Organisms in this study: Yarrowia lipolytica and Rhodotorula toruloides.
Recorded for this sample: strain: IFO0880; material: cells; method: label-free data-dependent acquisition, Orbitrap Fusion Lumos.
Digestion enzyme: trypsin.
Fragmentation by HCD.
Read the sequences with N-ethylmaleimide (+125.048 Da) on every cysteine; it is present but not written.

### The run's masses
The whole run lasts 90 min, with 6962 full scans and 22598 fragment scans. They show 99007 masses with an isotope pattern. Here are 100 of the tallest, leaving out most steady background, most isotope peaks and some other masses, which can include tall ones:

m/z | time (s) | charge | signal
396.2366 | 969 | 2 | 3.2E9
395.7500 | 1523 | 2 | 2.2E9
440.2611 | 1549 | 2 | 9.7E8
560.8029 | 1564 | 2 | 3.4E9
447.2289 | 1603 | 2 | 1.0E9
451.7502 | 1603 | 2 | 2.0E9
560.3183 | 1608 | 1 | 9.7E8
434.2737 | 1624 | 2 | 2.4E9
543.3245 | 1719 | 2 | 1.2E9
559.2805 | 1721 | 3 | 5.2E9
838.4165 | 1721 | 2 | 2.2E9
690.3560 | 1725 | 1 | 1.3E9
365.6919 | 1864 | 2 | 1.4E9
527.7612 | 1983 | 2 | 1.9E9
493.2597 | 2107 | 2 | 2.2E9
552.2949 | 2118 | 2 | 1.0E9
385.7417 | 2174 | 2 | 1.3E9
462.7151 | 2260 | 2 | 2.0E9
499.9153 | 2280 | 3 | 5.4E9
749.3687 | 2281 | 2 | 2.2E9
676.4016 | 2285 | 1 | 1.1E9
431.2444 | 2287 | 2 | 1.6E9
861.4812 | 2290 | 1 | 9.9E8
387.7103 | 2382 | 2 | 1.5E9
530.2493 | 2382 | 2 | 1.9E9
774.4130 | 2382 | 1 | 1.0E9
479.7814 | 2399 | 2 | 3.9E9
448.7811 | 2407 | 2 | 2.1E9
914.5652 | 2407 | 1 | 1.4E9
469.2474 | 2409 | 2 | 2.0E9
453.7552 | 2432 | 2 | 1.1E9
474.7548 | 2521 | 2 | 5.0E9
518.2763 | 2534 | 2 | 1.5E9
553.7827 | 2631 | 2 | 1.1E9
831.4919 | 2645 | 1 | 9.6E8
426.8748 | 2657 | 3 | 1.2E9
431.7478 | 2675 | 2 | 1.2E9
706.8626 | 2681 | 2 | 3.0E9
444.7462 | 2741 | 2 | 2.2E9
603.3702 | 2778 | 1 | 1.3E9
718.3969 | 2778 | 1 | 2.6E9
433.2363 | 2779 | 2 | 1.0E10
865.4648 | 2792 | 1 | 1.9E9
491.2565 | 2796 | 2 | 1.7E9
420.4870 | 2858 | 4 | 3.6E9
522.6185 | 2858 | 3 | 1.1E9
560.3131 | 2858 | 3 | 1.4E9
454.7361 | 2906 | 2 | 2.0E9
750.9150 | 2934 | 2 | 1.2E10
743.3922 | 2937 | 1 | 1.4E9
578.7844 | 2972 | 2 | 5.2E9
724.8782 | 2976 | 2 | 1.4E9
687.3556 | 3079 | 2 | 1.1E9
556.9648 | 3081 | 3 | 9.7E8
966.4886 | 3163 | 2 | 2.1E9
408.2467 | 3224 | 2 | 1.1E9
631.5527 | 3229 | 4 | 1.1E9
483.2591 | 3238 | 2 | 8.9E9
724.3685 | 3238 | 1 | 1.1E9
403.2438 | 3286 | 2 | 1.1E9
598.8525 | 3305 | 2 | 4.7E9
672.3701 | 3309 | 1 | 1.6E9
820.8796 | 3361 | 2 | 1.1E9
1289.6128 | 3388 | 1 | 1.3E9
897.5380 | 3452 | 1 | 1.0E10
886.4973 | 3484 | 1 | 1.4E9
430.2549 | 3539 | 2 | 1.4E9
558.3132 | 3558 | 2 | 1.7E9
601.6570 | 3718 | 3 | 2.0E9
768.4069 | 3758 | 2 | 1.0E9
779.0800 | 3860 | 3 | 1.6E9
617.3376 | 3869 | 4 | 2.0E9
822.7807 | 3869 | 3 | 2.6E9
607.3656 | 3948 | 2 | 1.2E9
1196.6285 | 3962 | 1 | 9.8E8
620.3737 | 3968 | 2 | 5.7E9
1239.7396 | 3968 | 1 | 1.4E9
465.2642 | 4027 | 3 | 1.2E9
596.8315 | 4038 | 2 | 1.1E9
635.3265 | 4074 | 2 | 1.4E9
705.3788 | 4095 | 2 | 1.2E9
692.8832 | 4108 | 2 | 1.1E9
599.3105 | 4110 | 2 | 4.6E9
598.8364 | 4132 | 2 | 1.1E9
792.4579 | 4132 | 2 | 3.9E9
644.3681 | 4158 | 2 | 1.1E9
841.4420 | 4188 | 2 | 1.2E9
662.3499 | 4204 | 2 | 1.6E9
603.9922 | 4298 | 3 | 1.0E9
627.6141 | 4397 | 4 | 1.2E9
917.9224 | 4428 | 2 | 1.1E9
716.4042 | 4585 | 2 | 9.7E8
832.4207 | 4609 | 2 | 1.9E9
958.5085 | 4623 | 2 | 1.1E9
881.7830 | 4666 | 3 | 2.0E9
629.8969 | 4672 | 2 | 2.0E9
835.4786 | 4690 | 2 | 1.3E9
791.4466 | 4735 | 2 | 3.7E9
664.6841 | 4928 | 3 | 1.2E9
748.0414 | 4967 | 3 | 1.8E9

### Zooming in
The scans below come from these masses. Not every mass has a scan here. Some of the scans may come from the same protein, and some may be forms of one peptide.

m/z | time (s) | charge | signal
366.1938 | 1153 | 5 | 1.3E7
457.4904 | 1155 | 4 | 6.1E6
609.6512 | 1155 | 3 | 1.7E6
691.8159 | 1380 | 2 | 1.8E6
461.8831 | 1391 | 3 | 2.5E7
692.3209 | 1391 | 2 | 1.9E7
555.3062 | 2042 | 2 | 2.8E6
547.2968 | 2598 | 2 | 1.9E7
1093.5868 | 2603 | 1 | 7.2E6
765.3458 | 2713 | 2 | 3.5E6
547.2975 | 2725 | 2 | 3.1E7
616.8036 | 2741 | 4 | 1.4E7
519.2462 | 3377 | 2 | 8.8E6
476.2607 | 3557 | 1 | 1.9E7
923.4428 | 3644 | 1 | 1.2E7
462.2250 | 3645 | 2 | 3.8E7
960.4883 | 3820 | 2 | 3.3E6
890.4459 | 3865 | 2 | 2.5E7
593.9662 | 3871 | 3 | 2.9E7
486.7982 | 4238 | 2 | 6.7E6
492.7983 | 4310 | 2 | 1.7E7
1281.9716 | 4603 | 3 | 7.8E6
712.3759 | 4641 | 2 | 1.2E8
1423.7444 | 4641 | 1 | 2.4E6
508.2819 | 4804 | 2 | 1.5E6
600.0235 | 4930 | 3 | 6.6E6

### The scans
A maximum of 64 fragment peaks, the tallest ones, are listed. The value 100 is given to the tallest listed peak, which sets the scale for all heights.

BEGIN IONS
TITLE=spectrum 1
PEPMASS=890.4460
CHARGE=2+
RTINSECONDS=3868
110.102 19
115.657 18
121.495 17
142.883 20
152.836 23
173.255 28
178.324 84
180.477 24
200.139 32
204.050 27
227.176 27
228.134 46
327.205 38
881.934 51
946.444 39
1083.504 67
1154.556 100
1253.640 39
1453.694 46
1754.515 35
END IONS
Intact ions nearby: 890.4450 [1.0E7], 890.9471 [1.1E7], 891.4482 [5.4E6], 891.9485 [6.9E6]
Peptide matches: {"NLVEAVAHGLEDEQQK": "fairly high"}
Interpreted peaks: 200.139 = a2+; 228.134 = b2+; 327.205 = b3+; 881.934 = p-NH3++; 946.444 = y8+; 1083.504 = y9+; 1154.556 = y10+; 1453.694 = y13+

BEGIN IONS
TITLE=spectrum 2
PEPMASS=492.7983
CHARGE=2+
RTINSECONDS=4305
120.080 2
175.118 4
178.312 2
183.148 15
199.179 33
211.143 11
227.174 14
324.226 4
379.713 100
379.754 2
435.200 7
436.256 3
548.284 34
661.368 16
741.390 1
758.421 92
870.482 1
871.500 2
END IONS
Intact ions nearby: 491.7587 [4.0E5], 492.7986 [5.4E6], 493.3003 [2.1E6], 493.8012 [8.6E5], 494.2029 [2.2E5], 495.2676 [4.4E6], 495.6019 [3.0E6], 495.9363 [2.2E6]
Peptide matches: {"ILPLLMER": "high"}
Interpreted peaks: 175.118 = y1+; 183.148 = internal LP-CO; 199.179 = a2+; 211.143 = internal LP; 227.174 = b2+; 324.226 = b3+; 379.713 = y6++; 435.200 = y3+; 436.256 = y7++; 548.284 = y4+; 661.368 = y5+; 741.390 = y6-NH3+; 758.421 = y6+; 871.500 = y7+

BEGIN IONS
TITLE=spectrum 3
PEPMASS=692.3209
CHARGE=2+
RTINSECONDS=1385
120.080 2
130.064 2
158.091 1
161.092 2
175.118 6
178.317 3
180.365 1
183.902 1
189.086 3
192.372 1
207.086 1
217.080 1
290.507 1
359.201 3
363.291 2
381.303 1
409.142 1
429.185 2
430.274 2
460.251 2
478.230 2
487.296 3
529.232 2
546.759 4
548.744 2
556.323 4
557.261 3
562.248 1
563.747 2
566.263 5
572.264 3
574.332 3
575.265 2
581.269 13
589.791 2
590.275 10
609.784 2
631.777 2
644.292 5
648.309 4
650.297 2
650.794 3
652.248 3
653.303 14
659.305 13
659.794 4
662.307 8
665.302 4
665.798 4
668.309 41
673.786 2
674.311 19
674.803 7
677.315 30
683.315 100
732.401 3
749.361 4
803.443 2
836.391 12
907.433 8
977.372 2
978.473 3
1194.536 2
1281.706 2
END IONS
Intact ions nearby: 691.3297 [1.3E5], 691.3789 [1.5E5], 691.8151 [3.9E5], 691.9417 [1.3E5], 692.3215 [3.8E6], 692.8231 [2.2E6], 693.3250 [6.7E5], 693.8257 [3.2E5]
Peptide matches: {"TSTDAASTGMTPSR via the M+1 peak": "fairly high"}
Interpreted peaks: 158.091 = y1-NH3+; 161.092 = a2+; 175.118 = y1+; 189.086 = b2+; 359.201 = y3+; 460.251 = y4+; 529.232 = b6-H2O+; 648.309 = y6+; 749.361 = y7+; 836.391 = y8+; 907.433 = y9+; 978.473 = y10+; 1194.536 = y12+

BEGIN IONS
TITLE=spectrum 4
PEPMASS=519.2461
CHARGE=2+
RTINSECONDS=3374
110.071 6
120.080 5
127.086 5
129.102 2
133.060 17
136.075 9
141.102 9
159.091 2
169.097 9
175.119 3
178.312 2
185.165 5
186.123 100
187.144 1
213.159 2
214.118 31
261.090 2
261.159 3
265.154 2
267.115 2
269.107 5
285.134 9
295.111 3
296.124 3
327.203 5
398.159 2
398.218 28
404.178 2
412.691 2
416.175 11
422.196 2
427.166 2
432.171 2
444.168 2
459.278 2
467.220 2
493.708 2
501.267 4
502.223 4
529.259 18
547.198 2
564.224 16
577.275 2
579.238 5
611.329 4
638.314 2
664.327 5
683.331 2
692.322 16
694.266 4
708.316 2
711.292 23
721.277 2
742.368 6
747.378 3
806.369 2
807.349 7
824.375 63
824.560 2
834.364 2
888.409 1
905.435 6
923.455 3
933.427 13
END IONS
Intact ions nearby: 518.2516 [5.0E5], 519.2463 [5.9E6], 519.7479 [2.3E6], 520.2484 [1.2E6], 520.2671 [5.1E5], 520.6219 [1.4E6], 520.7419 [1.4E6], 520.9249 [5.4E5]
Peptide matches: {"NVIFHMYN": "high"}
Interpreted peaks: 110.071 = imm H; 120.080 = imm F; 133.060 = y1+; 136.075 = imm Y; 185.165 = internal VI-CO; 186.123 = a2+; 213.159 = internal VI; 214.118 = b2+; 261.159 = internal IF; 267.115 = internal MY-CO; 269.107 = internal HM; 285.134 = internal FH; 295.111 = internal MY; 296.124 = y2+; 327.203 = b3+; 398.218 = internal IFH; 404.178 = y6-NH3++; 412.691 = y6++; 416.175 = internal FHM; 427.166 = y3+; 432.171 = internal HMY; 529.259 = internal IFHM; 547.198 = y4-NH3+; 564.224 = y4+; 579.238 = internal FHMY; 611.329 = b5+; 694.266 = y5-NH3+; 711.292 = y5+; 742.368 = b6+; 807.349 = y6-NH3+; 824.375 = y6+; 888.409 = b7-NH3+; 905.435 = b7+

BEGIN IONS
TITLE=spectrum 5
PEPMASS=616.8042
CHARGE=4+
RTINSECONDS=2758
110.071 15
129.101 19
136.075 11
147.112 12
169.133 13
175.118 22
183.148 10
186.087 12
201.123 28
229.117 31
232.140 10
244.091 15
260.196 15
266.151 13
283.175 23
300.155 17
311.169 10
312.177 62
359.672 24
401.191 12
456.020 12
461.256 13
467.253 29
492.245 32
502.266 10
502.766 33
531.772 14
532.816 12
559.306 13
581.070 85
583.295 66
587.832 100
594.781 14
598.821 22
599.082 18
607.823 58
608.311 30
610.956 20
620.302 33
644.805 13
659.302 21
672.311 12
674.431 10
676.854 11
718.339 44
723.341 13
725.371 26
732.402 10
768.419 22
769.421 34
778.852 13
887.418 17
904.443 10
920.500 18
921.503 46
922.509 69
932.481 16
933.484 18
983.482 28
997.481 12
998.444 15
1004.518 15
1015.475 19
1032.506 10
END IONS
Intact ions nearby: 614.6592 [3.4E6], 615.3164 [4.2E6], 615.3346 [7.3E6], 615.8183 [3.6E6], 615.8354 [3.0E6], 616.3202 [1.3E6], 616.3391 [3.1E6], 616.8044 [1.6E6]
Peptide matches: none found

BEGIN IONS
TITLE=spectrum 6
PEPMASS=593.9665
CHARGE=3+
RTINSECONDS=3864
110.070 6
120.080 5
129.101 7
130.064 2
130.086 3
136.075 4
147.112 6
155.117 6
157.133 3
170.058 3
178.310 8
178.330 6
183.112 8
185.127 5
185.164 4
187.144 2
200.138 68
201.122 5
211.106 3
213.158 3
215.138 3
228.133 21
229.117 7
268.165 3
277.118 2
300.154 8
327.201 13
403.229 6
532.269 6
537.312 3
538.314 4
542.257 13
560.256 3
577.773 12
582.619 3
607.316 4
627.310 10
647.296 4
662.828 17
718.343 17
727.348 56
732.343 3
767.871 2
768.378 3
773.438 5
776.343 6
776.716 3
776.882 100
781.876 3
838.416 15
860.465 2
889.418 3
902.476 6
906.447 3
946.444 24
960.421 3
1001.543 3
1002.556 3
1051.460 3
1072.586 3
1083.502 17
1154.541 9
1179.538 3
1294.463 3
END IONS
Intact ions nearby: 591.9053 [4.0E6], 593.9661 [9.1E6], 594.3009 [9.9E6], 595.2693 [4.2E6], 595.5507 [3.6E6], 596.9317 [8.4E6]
Same neutral mass as scan 1, at another charge and at about the same time. Recurring here: that scan's b2+, b3+, y8+, y9+ and y10+.
Peptide matches: {"NLVEAVAHGLEDEQQK": "high"}
Interpreted peaks: 110.070 = imm H; 129.101 = y1-H2O+; 130.086 = y1-NH3+; 147.112 = y1+; 185.164 = internal LV-CO; 200.138 = a2+; 201.122 = internal VE-CO; 211.106 = b2-NH3+; 213.158 = internal LV; 228.133 = b2+; 229.117 = internal VE; 300.154 = internal VEA; 327.201 = b3+; 403.229 = y3+; 532.269 = y4+; 542.257 = y9++; 577.773 = y10++; 627.310 = y11++; 647.296 = y5+; 662.828 = y12++; 718.343 = y13-H2O++; 727.348 = y13++; 767.871 = y14-H2O++; 768.378 = y14-NH3++; 776.343 = y6+; 776.882 = y14++; 889.418 = y7+; 946.444 = y8+; 1083.502 = y9+; 1154.541 = y10+

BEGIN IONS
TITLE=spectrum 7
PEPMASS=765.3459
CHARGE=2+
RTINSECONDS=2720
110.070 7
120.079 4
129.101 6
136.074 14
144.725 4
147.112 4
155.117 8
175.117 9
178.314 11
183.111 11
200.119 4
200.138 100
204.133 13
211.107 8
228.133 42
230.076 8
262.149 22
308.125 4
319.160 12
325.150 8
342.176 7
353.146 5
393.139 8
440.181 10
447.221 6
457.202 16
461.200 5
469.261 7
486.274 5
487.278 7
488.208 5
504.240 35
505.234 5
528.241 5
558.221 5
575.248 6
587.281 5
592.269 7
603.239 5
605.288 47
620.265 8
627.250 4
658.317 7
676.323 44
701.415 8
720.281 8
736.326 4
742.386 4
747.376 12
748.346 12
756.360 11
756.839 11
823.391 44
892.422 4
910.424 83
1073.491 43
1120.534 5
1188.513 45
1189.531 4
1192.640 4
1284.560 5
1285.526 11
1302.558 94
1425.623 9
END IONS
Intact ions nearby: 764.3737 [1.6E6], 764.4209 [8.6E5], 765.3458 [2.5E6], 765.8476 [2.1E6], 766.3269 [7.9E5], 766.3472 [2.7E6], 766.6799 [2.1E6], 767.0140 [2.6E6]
Peptide matches: {"NLNDYSFATGQDGK": "high"}
Interpreted peaks: 120.079 = imm F; 129.101 = y1-H2O+; 136.074 = imm Y; 147.112 = y1+; 200.138 = a2+; 204.133 = y2+; 211.107 = b2-NH3+; 228.133 = b2+; 230.076 = internal ND; 319.160 = y3+; 325.150 = b3-NH3+; 342.176 = b3+; 393.139 = internal NDY; 440.181 = b4-NH3+; 447.221 = y4+; 457.202 = b4+; 504.240 = y5+; 528.241 = y10-H2O++; 587.281 = y6-H2O+; 592.269 = a5+; 603.239 = b5-NH3+; 605.288 = y6+; 620.265 = b5+; 658.317 = y7-H2O+; 676.323 = y7+; 823.391 = y8+; 910.424 = y9+; 1073.491 = y10+; 1188.513 = y11+; 1285.526 = y12-NH3+; 1302.558 = y12+

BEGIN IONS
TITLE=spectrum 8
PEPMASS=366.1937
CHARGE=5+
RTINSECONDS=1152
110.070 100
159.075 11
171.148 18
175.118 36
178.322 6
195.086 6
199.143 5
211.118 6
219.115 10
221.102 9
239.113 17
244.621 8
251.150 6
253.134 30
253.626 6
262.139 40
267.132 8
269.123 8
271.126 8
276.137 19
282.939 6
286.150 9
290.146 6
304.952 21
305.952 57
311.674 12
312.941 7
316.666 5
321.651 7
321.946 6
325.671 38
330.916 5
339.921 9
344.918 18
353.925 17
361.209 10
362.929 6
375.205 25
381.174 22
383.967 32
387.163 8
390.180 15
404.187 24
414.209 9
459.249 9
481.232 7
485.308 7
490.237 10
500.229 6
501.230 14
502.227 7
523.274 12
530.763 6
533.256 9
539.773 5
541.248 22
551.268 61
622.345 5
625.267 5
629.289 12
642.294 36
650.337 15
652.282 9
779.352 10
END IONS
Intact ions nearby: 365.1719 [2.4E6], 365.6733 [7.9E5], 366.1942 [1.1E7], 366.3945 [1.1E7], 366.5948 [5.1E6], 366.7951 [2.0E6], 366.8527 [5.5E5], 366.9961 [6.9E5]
Peptide matches: {"ERQHVVVSLHTHNDR": "high"}
Interpreted peaks: 110.070 = imm H; 171.148 = internal VV-CO; 175.118 = y1+; 199.143 = internal VV; 211.118 = internal HT-CO; 221.102 = internal HT-H2O; 239.113 = internal HT; 251.150 = internal LH; 267.132 = b4-H2O++; 269.123 = b2-NH3+; 271.126 = y4++; 276.137 = b4++; 286.150 = b2+; 290.146 = y2+; 316.666 = b5-H2O++; 321.651 = y5++; 325.671 = b5++; 375.205 = b6++; 381.174 = y6-H2O++; 387.163 = y3-NH3+; 390.180 = y6++; 404.187 = y3+; 414.209 = b3+; 459.249 = b8-H2O++; 481.232 = y8-H2O++; 490.237 = y8++; 523.274 = a4+; 530.763 = y9-H2O++; 533.256 = b4-H2O+; 539.773 = y9++; 541.248 = y4+; 551.268 = b4+; 625.267 = y5-NH3+; 642.294 = y5+; 650.337 = b5+; 779.352 = y6+

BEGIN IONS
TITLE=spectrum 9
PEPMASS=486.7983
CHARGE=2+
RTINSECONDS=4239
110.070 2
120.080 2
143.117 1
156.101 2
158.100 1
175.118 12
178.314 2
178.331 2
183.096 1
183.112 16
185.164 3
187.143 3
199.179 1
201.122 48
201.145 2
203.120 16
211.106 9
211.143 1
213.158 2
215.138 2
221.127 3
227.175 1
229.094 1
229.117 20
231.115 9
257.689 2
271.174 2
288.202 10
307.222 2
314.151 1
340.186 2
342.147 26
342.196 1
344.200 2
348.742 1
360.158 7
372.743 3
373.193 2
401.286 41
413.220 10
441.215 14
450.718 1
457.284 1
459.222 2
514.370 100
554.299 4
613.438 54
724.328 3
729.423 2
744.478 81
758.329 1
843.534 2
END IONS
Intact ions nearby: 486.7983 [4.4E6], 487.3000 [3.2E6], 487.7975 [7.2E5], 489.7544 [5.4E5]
Peptide matches: {"EVMVILIR": "high"}
Interpreted peaks: 175.118 = y1+; 185.164 = internal VI-CO; 199.179 = internal IL-CO; 201.122 = a2+; 203.120 = internal VM-CO; 211.106 = b2-H2O+; 213.158 = internal VI; 227.175 = internal IL; 229.117 = b2+; 231.115 = internal VM; 257.689 = y4++; 271.174 = y2-NH3+; 288.202 = y2+; 307.222 = y5++; 342.147 = b3-H2O+; 344.200 = internal MVI; 360.158 = b3+; 372.743 = y6++; 401.286 = y3+; 441.215 = b4-H2O+; 457.284 = internal MVIL; 459.222 = b4+; 514.370 = y4+; 554.299 = b5-H2O+; 613.438 = y5+; 744.478 = y6+

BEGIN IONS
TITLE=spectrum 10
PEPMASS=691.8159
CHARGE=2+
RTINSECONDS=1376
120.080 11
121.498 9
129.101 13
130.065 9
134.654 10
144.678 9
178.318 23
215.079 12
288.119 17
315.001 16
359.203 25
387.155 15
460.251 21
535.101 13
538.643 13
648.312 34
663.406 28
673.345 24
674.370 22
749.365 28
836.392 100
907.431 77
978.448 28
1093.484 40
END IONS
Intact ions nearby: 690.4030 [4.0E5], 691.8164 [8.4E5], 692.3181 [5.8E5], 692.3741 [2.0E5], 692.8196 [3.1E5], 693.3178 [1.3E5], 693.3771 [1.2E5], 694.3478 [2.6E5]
Peptide matches: {"TSTDAASTGMTPSR": "high"}
Interpreted peaks: 288.119 = internal TDA; 359.203 = y3+; 387.155 = b4-H2O+; 460.251 = y4+; 648.312 = y6+; 749.365 = y7+; 836.392 = y8+; 907.431 = y9+; 1093.484 = y11+

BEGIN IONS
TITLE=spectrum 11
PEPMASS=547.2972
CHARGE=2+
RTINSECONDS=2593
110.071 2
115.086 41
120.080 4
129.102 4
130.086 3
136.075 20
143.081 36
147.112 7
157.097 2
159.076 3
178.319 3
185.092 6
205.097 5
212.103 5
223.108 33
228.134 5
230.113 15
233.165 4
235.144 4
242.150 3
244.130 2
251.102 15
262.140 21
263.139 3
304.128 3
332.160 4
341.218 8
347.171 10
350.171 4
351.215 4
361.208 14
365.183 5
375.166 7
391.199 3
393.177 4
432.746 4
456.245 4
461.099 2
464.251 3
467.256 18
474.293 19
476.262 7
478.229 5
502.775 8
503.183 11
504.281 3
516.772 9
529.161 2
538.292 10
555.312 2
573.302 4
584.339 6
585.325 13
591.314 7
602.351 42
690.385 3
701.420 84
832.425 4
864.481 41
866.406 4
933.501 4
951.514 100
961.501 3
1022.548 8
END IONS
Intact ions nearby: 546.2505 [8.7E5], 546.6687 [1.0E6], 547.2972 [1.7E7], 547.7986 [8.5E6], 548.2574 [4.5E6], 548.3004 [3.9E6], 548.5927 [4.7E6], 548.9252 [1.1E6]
Peptide matches: {"AASYVQLVDK": "high"}
Interpreted peaks: 115.086 = a2+; 129.102 = y1-H2O+; 130.086 = y1-NH3+; 136.075 = imm Y; 143.081 = b2+; 147.112 = y1+; 159.076 = internal AS; 212.103 = b3-H2O+; 223.108 = internal SY-CO; 228.134 = internal VQ; 230.113 = b3+; 235.144 = internal YV-CO; 242.150 = internal QL; 244.130 = y2-H2O+; 251.102 = internal SY; 262.140 = y2+; 263.139 = internal YV; 332.160 = internal SYV-H2O; 341.218 = internal VQL; 350.171 = internal SYV; 351.215 = y6++; 361.208 = y3+; 365.183 = a4+; 375.166 = b4-H2O+; 391.199 = internal YVQ; 393.177 = b4+; 432.746 = y7++; 456.245 = internal QLVD; 467.256 = y8-H2O++; 474.293 = y4+; 476.262 = y8++; 478.229 = internal SYVQ; 502.775 = y9-H2O++; 504.281 = internal YVQL; 538.292 = p-H2O++; 584.339 = y5-H2O+; 585.325 = y5-NH3+; 602.351 = y5+; 701.420 = y6+; 864.481 = y7+; 933.501 = y8-H2O+; 951.514 = y8+; 1022.548 = y9+

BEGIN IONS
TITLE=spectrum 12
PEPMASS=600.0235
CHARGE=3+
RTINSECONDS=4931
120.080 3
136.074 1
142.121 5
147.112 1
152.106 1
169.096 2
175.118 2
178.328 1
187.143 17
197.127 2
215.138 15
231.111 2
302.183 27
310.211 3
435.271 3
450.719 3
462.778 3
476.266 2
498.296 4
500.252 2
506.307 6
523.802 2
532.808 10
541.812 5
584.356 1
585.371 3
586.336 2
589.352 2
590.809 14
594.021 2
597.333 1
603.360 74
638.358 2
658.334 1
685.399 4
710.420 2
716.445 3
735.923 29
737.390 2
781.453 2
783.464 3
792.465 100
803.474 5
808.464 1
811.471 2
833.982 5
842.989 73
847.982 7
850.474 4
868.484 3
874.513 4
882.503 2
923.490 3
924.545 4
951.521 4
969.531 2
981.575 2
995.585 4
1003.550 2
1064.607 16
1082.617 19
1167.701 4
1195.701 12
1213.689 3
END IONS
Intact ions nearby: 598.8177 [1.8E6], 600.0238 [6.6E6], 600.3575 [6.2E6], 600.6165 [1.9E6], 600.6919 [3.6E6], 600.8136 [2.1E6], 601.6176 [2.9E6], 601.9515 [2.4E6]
Peptide matches: {"ITITRPLEASLPAFLR": "high"}
Interpreted peaks: 120.080 = imm F; 169.096 = internal PA; 175.118 = y1+; 187.143 = a2+; 197.127 = b2-H2O+; 215.138 = b2+; 302.183 = y5++; 310.211 = b3-H2O+; 435.271 = y3+; 462.778 = b8++; 498.296 = b9++; 506.307 = y4+; 532.808 = b10-H2O++; 541.812 = b10++; 585.371 = b5+; 586.336 = y5-NH3+; 589.352 = b11-H2O++; 594.021 = p-H2O+++; 603.360 = y5+; 685.399 = y12++; 716.445 = y6+; 735.923 = y13++; 783.464 = y14-H2O++; 792.465 = y14++; 803.474 = y7+; 833.982 = y15-H2O++; 842.989 = y15++; 874.513 = y8+; 924.545 = b8+; 995.585 = b9+; 1003.550 = y9+; 1064.607 = b10-H2O+; 1082.617 = b10+; 1167.701 = a11+; 1195.701 = b11+; 1213.689 = y11+

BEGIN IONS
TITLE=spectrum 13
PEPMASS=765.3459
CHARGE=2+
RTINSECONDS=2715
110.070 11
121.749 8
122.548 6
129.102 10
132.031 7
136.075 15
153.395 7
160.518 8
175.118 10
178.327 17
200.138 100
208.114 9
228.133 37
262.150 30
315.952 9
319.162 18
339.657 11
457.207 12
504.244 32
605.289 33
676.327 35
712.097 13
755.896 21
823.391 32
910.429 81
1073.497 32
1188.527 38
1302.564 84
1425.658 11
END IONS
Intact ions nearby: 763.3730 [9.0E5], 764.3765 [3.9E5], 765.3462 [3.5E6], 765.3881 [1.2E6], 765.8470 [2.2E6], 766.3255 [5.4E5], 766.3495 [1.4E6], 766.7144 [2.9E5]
Same precursor as scan 7 and at about the same time. Shared peaks include that scan's y5+, y6+, y7+, y8+, y9+, y10+, y11+ and y12+.
Peptide matches: {"NLNDYSFATGQDGK": "high"}
Interpreted peaks: 129.102 = y1-H2O+; 136.075 = imm Y; 200.138 = a2+; 228.133 = b2+; 319.162 = y3+; 457.207 = b4+; 504.244 = y5+; 605.289 = y6+; 676.327 = y7+; 823.391 = y8+; 910.429 = y9+; 1073.497 = y10+; 1188.527 = y11+; 1302.564 = y12+

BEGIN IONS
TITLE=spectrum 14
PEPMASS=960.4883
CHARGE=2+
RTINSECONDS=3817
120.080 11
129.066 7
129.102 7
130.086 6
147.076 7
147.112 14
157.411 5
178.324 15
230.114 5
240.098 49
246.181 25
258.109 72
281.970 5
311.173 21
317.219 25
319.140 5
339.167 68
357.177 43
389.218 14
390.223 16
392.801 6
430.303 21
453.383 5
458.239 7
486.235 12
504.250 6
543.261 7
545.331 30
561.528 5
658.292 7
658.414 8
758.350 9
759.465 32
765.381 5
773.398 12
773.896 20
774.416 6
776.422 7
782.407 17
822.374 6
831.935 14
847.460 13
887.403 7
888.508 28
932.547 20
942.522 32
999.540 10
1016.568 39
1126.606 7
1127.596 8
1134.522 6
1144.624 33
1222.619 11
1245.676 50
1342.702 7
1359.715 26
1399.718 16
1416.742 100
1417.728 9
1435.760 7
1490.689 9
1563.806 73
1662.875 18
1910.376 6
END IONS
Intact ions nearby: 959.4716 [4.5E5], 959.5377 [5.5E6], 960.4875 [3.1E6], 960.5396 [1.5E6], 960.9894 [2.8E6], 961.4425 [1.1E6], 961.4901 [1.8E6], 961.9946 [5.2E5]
Peptide matches: {"EQVFGNTQQQ[Deamidated]TIDLAVK": "high"}
Interpreted peaks: 120.080 = imm F; 129.102 = y1-H2O+; 130.086 = y1-NH3+; 147.112 = y1+; 230.114 = a2+; 240.098 = b2-H2O+; 246.181 = y2+; 258.109 = b2+; 317.219 = y3+; 319.140 = internal FGN; 339.167 = b3-H2O+; 357.177 = b3+; 430.303 = y4+; 486.235 = b4-H2O+; 504.250 = b4+; 543.261 = b5-H2O+; 545.331 = y5+; 658.292 = b6-NH3+; 658.414 = y6+; 758.350 = b7-H2O+; 759.465 = y7+; 773.398 = y14-H2O++; 773.896 = y14-NH3++; 782.407 = y14++; 831.935 = y15++; 887.403 = b8-NH3+; 888.508 = y8+; 999.540 = y9-NH3+; 1016.568 = y9+; 1126.606 = y10-H2O+; 1127.596 = y10-NH3+; 1144.624 = y10+; 1245.676 = y11+; 1342.702 = y12-NH3+; 1359.715 = y12+; 1399.718 = y13-NH3+; 1416.742 = y13+; 1490.689 = b13+; 1563.806 = y14+; 1662.875 = y15+

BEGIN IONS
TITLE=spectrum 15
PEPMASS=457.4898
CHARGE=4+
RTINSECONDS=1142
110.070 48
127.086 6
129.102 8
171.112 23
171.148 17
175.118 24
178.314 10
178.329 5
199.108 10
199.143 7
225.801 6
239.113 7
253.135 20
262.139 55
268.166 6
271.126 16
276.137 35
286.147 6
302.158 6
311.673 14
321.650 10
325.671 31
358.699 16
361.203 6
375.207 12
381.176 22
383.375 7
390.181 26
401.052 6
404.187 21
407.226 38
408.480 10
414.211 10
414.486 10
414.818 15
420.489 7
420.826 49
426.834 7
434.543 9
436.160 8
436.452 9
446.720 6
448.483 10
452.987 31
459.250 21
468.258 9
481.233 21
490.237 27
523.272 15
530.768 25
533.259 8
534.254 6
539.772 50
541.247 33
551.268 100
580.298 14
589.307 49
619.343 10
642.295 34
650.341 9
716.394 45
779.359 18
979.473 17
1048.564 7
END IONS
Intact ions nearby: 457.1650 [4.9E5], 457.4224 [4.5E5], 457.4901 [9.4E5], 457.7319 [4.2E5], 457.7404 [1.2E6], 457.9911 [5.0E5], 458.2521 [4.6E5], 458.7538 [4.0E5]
Same neutral mass as scan 8, at another charge and at about the same time. Recurring here: that scan's y4+, y4++, y5+, y5++, y6+, y6++, y8++ and y9++.
Peptide matches: {"ERQHVVVSLHTHNDR": "high"}
Interpreted peaks: 110.070 = imm H; 171.148 = internal VV-CO; 175.118 = y1+; 199.143 = internal VV; 239.113 = internal HT; 271.126 = y4++; 276.137 = b4++; 286.147 = b2+; 321.650 = y5++; 325.671 = b5++; 375.207 = b6++; 381.176 = y6-H2O++; 390.181 = y6++; 404.187 = y3+; 414.211 = b3+; 446.720 = y7++; 452.987 = p-H2O++++; 459.250 = b8-H2O++; 468.258 = b8++; 481.233 = y8-H2O++; 490.237 = y8++; 523.272 = a4+; 530.768 = y9-H2O++; 533.259 = b4-H2O+; 539.772 = y9++; 541.247 = y4+; 551.268 = b4+; 580.298 = y10-H2O++; 589.307 = y10++; 642.295 = y5+; 650.341 = b5+; 779.359 = y6+; 979.473 = y8+

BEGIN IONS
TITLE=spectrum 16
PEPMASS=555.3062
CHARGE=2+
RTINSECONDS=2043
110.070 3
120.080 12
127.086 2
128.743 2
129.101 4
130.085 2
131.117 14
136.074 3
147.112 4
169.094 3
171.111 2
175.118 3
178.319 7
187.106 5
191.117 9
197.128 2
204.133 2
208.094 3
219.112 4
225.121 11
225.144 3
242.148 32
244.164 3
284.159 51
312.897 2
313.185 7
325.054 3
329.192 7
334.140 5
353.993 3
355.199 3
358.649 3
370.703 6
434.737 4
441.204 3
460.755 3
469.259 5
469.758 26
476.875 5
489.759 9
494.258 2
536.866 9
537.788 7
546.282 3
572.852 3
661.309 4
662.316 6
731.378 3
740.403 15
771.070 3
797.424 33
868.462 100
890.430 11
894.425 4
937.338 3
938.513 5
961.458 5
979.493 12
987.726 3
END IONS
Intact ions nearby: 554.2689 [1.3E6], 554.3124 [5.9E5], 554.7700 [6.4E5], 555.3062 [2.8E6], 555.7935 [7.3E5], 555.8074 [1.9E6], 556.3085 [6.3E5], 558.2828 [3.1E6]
Peptide matches: {"LQAGPNSLGPR": "medium"}
Interpreted peaks: 171.111 = internal LG; 175.118 = y1+; 225.121 = b2-NH3+; 242.148 = b2+; 313.185 = b3+; 329.192 = y3+; 355.199 = internal SLGP; 370.703 = y7++; 434.737 = y9++; 489.759 = y10-H2O++; 740.403 = y7+; 797.424 = y8+; 868.462 = y9+; 979.493 = y10-NH3+

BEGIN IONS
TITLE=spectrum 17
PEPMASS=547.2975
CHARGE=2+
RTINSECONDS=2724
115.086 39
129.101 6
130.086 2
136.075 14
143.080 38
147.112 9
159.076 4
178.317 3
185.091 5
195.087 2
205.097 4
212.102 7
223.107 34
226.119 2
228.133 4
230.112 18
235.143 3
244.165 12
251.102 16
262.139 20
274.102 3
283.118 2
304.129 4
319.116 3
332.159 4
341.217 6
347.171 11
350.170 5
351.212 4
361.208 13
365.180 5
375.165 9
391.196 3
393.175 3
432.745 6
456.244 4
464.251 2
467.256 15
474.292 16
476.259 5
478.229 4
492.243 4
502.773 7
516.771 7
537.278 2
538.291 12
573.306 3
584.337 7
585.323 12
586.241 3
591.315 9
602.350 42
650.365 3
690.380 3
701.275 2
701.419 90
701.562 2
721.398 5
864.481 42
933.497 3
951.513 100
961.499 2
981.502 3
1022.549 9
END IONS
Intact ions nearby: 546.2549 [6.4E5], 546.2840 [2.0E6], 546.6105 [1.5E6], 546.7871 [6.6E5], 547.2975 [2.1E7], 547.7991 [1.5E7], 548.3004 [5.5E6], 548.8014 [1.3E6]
The same precursor as scan 11, but 2 min later. Recurring here: that scan's y5+, y6+, y6++, y7+, y7++, y8+, y8++ and y9+.
Peptide matches: {"AASYVQLVDK": "high"}
Interpreted peaks: 115.086 = a2+; 129.101 = y1-H2O+; 130.086 = y1-NH3+; 136.075 = imm Y; 143.080 = b2+; 147.112 = y1+; 159.076 = internal AS; 212.102 = b3-H2O+; 223.107 = internal SY-CO; 228.133 = internal VQ; 230.112 = b3+; 251.102 = internal SY; 262.139 = y2+; 332.159 = internal SYV-H2O; 341.217 = internal VQL; 350.170 = internal SYV; 351.212 = y6++; 361.208 = y3+; 365.180 = a4+; 375.165 = b4-H2O+; 391.196 = internal YVQ; 393.175 = b4+; 432.745 = y7++; 456.244 = internal QLVD; 464.251 = a5+; 467.256 = y8-H2O++; 474.292 = y4+; 476.259 = y8++; 478.229 = internal SYVQ; 492.243 = b5+; 502.773 = y9-H2O++; 538.291 = p-H2O++; 584.337 = y5-H2O+; 585.323 = y5-NH3+; 602.350 = y5+; 701.419 = y6+; 864.481 = y7+; 933.497 = y8-H2O+; 951.513 = y8+; 1022.549 = y9+

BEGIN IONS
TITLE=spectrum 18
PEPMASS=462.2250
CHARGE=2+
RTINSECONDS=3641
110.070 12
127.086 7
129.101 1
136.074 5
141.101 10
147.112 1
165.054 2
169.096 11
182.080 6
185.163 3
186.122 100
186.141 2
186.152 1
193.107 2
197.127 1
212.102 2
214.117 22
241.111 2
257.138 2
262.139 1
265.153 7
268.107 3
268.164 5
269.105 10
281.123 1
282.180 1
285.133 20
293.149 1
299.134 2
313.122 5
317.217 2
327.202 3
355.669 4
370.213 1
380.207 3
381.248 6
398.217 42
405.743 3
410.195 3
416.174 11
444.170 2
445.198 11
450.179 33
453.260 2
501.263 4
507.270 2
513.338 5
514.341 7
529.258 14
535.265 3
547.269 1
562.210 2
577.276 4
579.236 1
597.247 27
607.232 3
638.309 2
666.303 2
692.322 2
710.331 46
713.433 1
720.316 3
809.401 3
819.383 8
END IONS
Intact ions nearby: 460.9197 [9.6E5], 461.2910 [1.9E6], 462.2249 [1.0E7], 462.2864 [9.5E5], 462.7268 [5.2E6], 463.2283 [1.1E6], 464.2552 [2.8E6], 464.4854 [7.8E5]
Against scan 4, this peptide measures about 114.04 Da lighter. Shared peaks include scan 4's b2+ and b3+. Moved by the same mass: that scan's y2+ to 182.080 (y1+ here), y3+ to 313.122 (y2+ here), y4+ to 450.179 (y3+ here), y5+ to 597.247 (y4+ here), y6+ to 710.331 (y5+ here).
Peptide matches: {"NVIFHMY": "high"}
Interpreted peaks: 110.070 = imm H; 136.074 = imm Y; 182.080 = y1+; 186.122 = a2+; 214.117 = b2+; 241.111 = internal HM-CO; 257.138 = internal FH-CO; 269.105 = internal HM; 285.133 = internal FH; 313.122 = y2+; 327.202 = b3+; 355.669 = y5++; 398.217 = internal IFH; 416.174 = internal FHM; 450.179 = y3+; 529.258 = internal IFHM; 579.236 = y4-H2O+; 597.247 = y4+; 710.331 = y5+; 809.401 = y6+

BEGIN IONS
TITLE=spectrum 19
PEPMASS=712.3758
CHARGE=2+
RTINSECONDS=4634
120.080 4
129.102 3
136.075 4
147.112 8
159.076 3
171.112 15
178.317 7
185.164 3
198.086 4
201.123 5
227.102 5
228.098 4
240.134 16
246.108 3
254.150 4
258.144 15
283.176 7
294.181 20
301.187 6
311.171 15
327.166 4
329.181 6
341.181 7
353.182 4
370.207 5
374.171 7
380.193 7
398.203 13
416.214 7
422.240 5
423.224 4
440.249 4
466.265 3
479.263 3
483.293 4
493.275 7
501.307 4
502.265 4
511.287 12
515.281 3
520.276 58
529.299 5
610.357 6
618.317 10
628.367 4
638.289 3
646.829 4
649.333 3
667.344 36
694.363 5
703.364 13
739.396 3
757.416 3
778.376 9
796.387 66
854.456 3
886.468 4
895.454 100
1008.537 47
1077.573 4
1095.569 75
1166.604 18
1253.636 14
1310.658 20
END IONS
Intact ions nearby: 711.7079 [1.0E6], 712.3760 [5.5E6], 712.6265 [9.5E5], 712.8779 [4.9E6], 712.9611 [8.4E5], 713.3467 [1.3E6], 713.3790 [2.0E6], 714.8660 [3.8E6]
Peptide matches: {"LGSASLVEFPEFK": "high"}
Interpreted peaks: 120.080 = imm F; 129.102 = y1-H2O+; 147.112 = y1+; 159.076 = internal SA; 171.112 = b2+; 201.123 = internal SL; 227.102 = internal PE; 228.098 = internal SAS-H2O; 240.134 = b3-H2O+; 246.108 = internal SAS; 258.144 = b3+; 294.181 = y2+; 301.187 = a4+; 311.171 = b4-H2O+; 329.181 = b4+; 374.171 = internal EFP; 398.203 = b5-H2O+; 416.214 = b5+; 423.224 = y3+; 502.265 = y4-H2O+; 511.287 = b6-H2O+; 520.276 = y4+; 529.299 = b6+; 610.357 = b7-H2O+; 618.317 = y11-H2O++; 628.367 = b7+; 646.829 = y12-H2O++; 649.333 = y5-H2O+; 667.344 = y5+; 739.396 = b8-H2O+; 778.376 = y6-H2O+; 796.387 = y6+; 886.468 = b9-H2O+; 895.454 = y7+; 1008.537 = y8+; 1095.569 = y9+; 1166.604 = y10+; 1253.636 = y11+; 1310.658 = y12+

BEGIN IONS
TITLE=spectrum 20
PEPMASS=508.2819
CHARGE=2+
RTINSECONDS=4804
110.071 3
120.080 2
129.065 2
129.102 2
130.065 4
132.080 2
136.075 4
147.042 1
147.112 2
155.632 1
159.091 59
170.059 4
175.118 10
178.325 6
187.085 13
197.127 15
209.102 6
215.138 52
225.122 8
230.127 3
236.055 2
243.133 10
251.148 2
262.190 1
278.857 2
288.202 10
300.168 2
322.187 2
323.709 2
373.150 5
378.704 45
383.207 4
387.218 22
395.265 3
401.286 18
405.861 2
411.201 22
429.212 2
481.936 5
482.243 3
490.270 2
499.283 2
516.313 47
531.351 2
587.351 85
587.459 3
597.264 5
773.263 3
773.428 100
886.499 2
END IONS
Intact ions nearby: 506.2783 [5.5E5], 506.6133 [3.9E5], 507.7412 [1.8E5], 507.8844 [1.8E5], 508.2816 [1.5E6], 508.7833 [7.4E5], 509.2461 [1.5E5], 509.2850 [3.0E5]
Peptide matches: {"ELWADLLR": "high"}
Interpreted peaks: 159.091 = imm W; 175.118 = y1+; 215.138 = a2+; 225.122 = b2-H2O+; 243.133 = b2+; 288.202 = y2+; 300.168 = internal LW; 373.150 = internal WAD; 378.704 = y6-NH3++; 387.218 = y6++; 401.286 = y3+; 411.201 = b3-H2O+; 429.212 = b3+; 482.243 = b4-H2O+; 516.313 = y4+; 587.351 = y5+; 597.264 = b5-H2O+; 773.428 = y6+

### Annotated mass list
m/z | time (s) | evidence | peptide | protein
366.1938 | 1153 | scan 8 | ERQHVVVSLHTHNDR | 2-isopropylmalate synthase (A0A0K3CHY4)
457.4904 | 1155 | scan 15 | ERQHVVVSLHTHNDR | 2-isopropylmalate synthase (A0A0K3CHY4)
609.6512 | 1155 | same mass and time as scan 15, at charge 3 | ERQHVVVSLHTHNDR | 2-isopropylmalate synthase (A0A0K3CHY4)
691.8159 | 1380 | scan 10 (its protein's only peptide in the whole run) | TSTDAASTGMTPSR | Proteophosphoglycan ppg4 (A0A2T0AF23) (rests on one peptide)
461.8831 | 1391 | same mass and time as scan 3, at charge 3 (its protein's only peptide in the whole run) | TSTDAASTGMTPSR via the M+1 peak | Proteophosphoglycan ppg4 (A0A2T0AF23) (rests on one peptide)
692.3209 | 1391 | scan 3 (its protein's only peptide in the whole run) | TSTDAASTGMTPSR via the M+1 peak | Proteophosphoglycan ppg4 (A0A2T0AF23) (rests on one peptide)
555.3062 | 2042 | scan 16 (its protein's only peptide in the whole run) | LQAGPNSLGPR (uncertain) | Uncharacterized protein (A0A0K3CNX4), if the peptide is right (rests on one peptide)
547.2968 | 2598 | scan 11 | AASYVQLVDK | 2-isopropylmalate synthase (A0A0K3CHY4)
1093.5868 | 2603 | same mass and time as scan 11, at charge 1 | AASYVQLVDK | 2-isopropylmalate synthase (A0A0K3CHY4)
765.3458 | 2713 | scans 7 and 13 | NLNDYSFATGQDGK | 2-isopropylmalate synthase (A0A0K3CHY4)
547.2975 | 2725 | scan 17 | AASYVQLVDK | 2-isopropylmalate synthase (A0A0K3CHY4)
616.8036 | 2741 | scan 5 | unlabelled | -
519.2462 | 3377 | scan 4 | NVIFHMYN | 2-isopropylmalate synthase (A0A0K3CHY4)
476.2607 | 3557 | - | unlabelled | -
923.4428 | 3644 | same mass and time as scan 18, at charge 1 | NVIFHMY | 2-isopropylmalate synthase (A0A0K3CHY4)
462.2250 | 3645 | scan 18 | NVIFHMY | 2-isopropylmalate synthase (A0A0K3CHY4)
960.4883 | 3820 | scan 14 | EQVFGNTQQQ[Deamidated]TIDLAVK | 2-isopropylmalate synthase (A0A0K3CHY4)
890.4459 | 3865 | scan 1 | NLVEAVAHGLEDEQQK | Small nuclear ribonucleoprotein (A0A511KDF1)
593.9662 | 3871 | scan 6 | NLVEAVAHGLEDEQQK | Small nuclear ribonucleoprotein (A0A511KDF1)
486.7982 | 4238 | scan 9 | EVMVILIR | Small nuclear ribonucleoprotein (A0A511KDF1)
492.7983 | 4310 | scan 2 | ILPLLMER | Small nuclear ribonucleoprotein (A0A511KDF1)
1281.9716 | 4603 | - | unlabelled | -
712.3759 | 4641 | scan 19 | LGSASLVEFPEFK | V-type proton ATPase subunit C (A0A0K3C7S8)
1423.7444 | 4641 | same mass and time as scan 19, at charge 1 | LGSASLVEFPEFK | V-type proton ATPase subunit C (A0A0K3C7S8)
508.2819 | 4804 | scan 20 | ELWADLLR | V-type proton ATPase subunit C (A0A0K3C7S8)
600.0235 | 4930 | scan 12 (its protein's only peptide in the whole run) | ITITRPLEASLPAFLR | phosphoinositide 5-phosphatase (A0A2T0A6Y6) (rests on one peptide)

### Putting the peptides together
- Scans 1, 2, 6 and 9: 3 peptides of Small nuclear ribonucleoprotein (Rt10032_c05g2427, A0A511KDF1). These scans cover residues 446-453, 596-611 and 679-686 of its 1217 residues.
- Scans 4, 7, 8, 11, 13, 14, 15, 17 and 18: 6 peptides of 2-isopropylmalate synthase (FGENESH: predicted gene_7.356, A0A0K3CHY4). These scans cover residues 149-156, 164-180, 270-284, 482-495 and 555-564 of its 614 residues.
- Scans 19 and 20: 2 peptides of V-type proton ATPase subunit C (FGENESH: predicted gene_1.754, A0A0K3C7S8). These scans cover residues 80-92 and 356-363 of its 470 residues.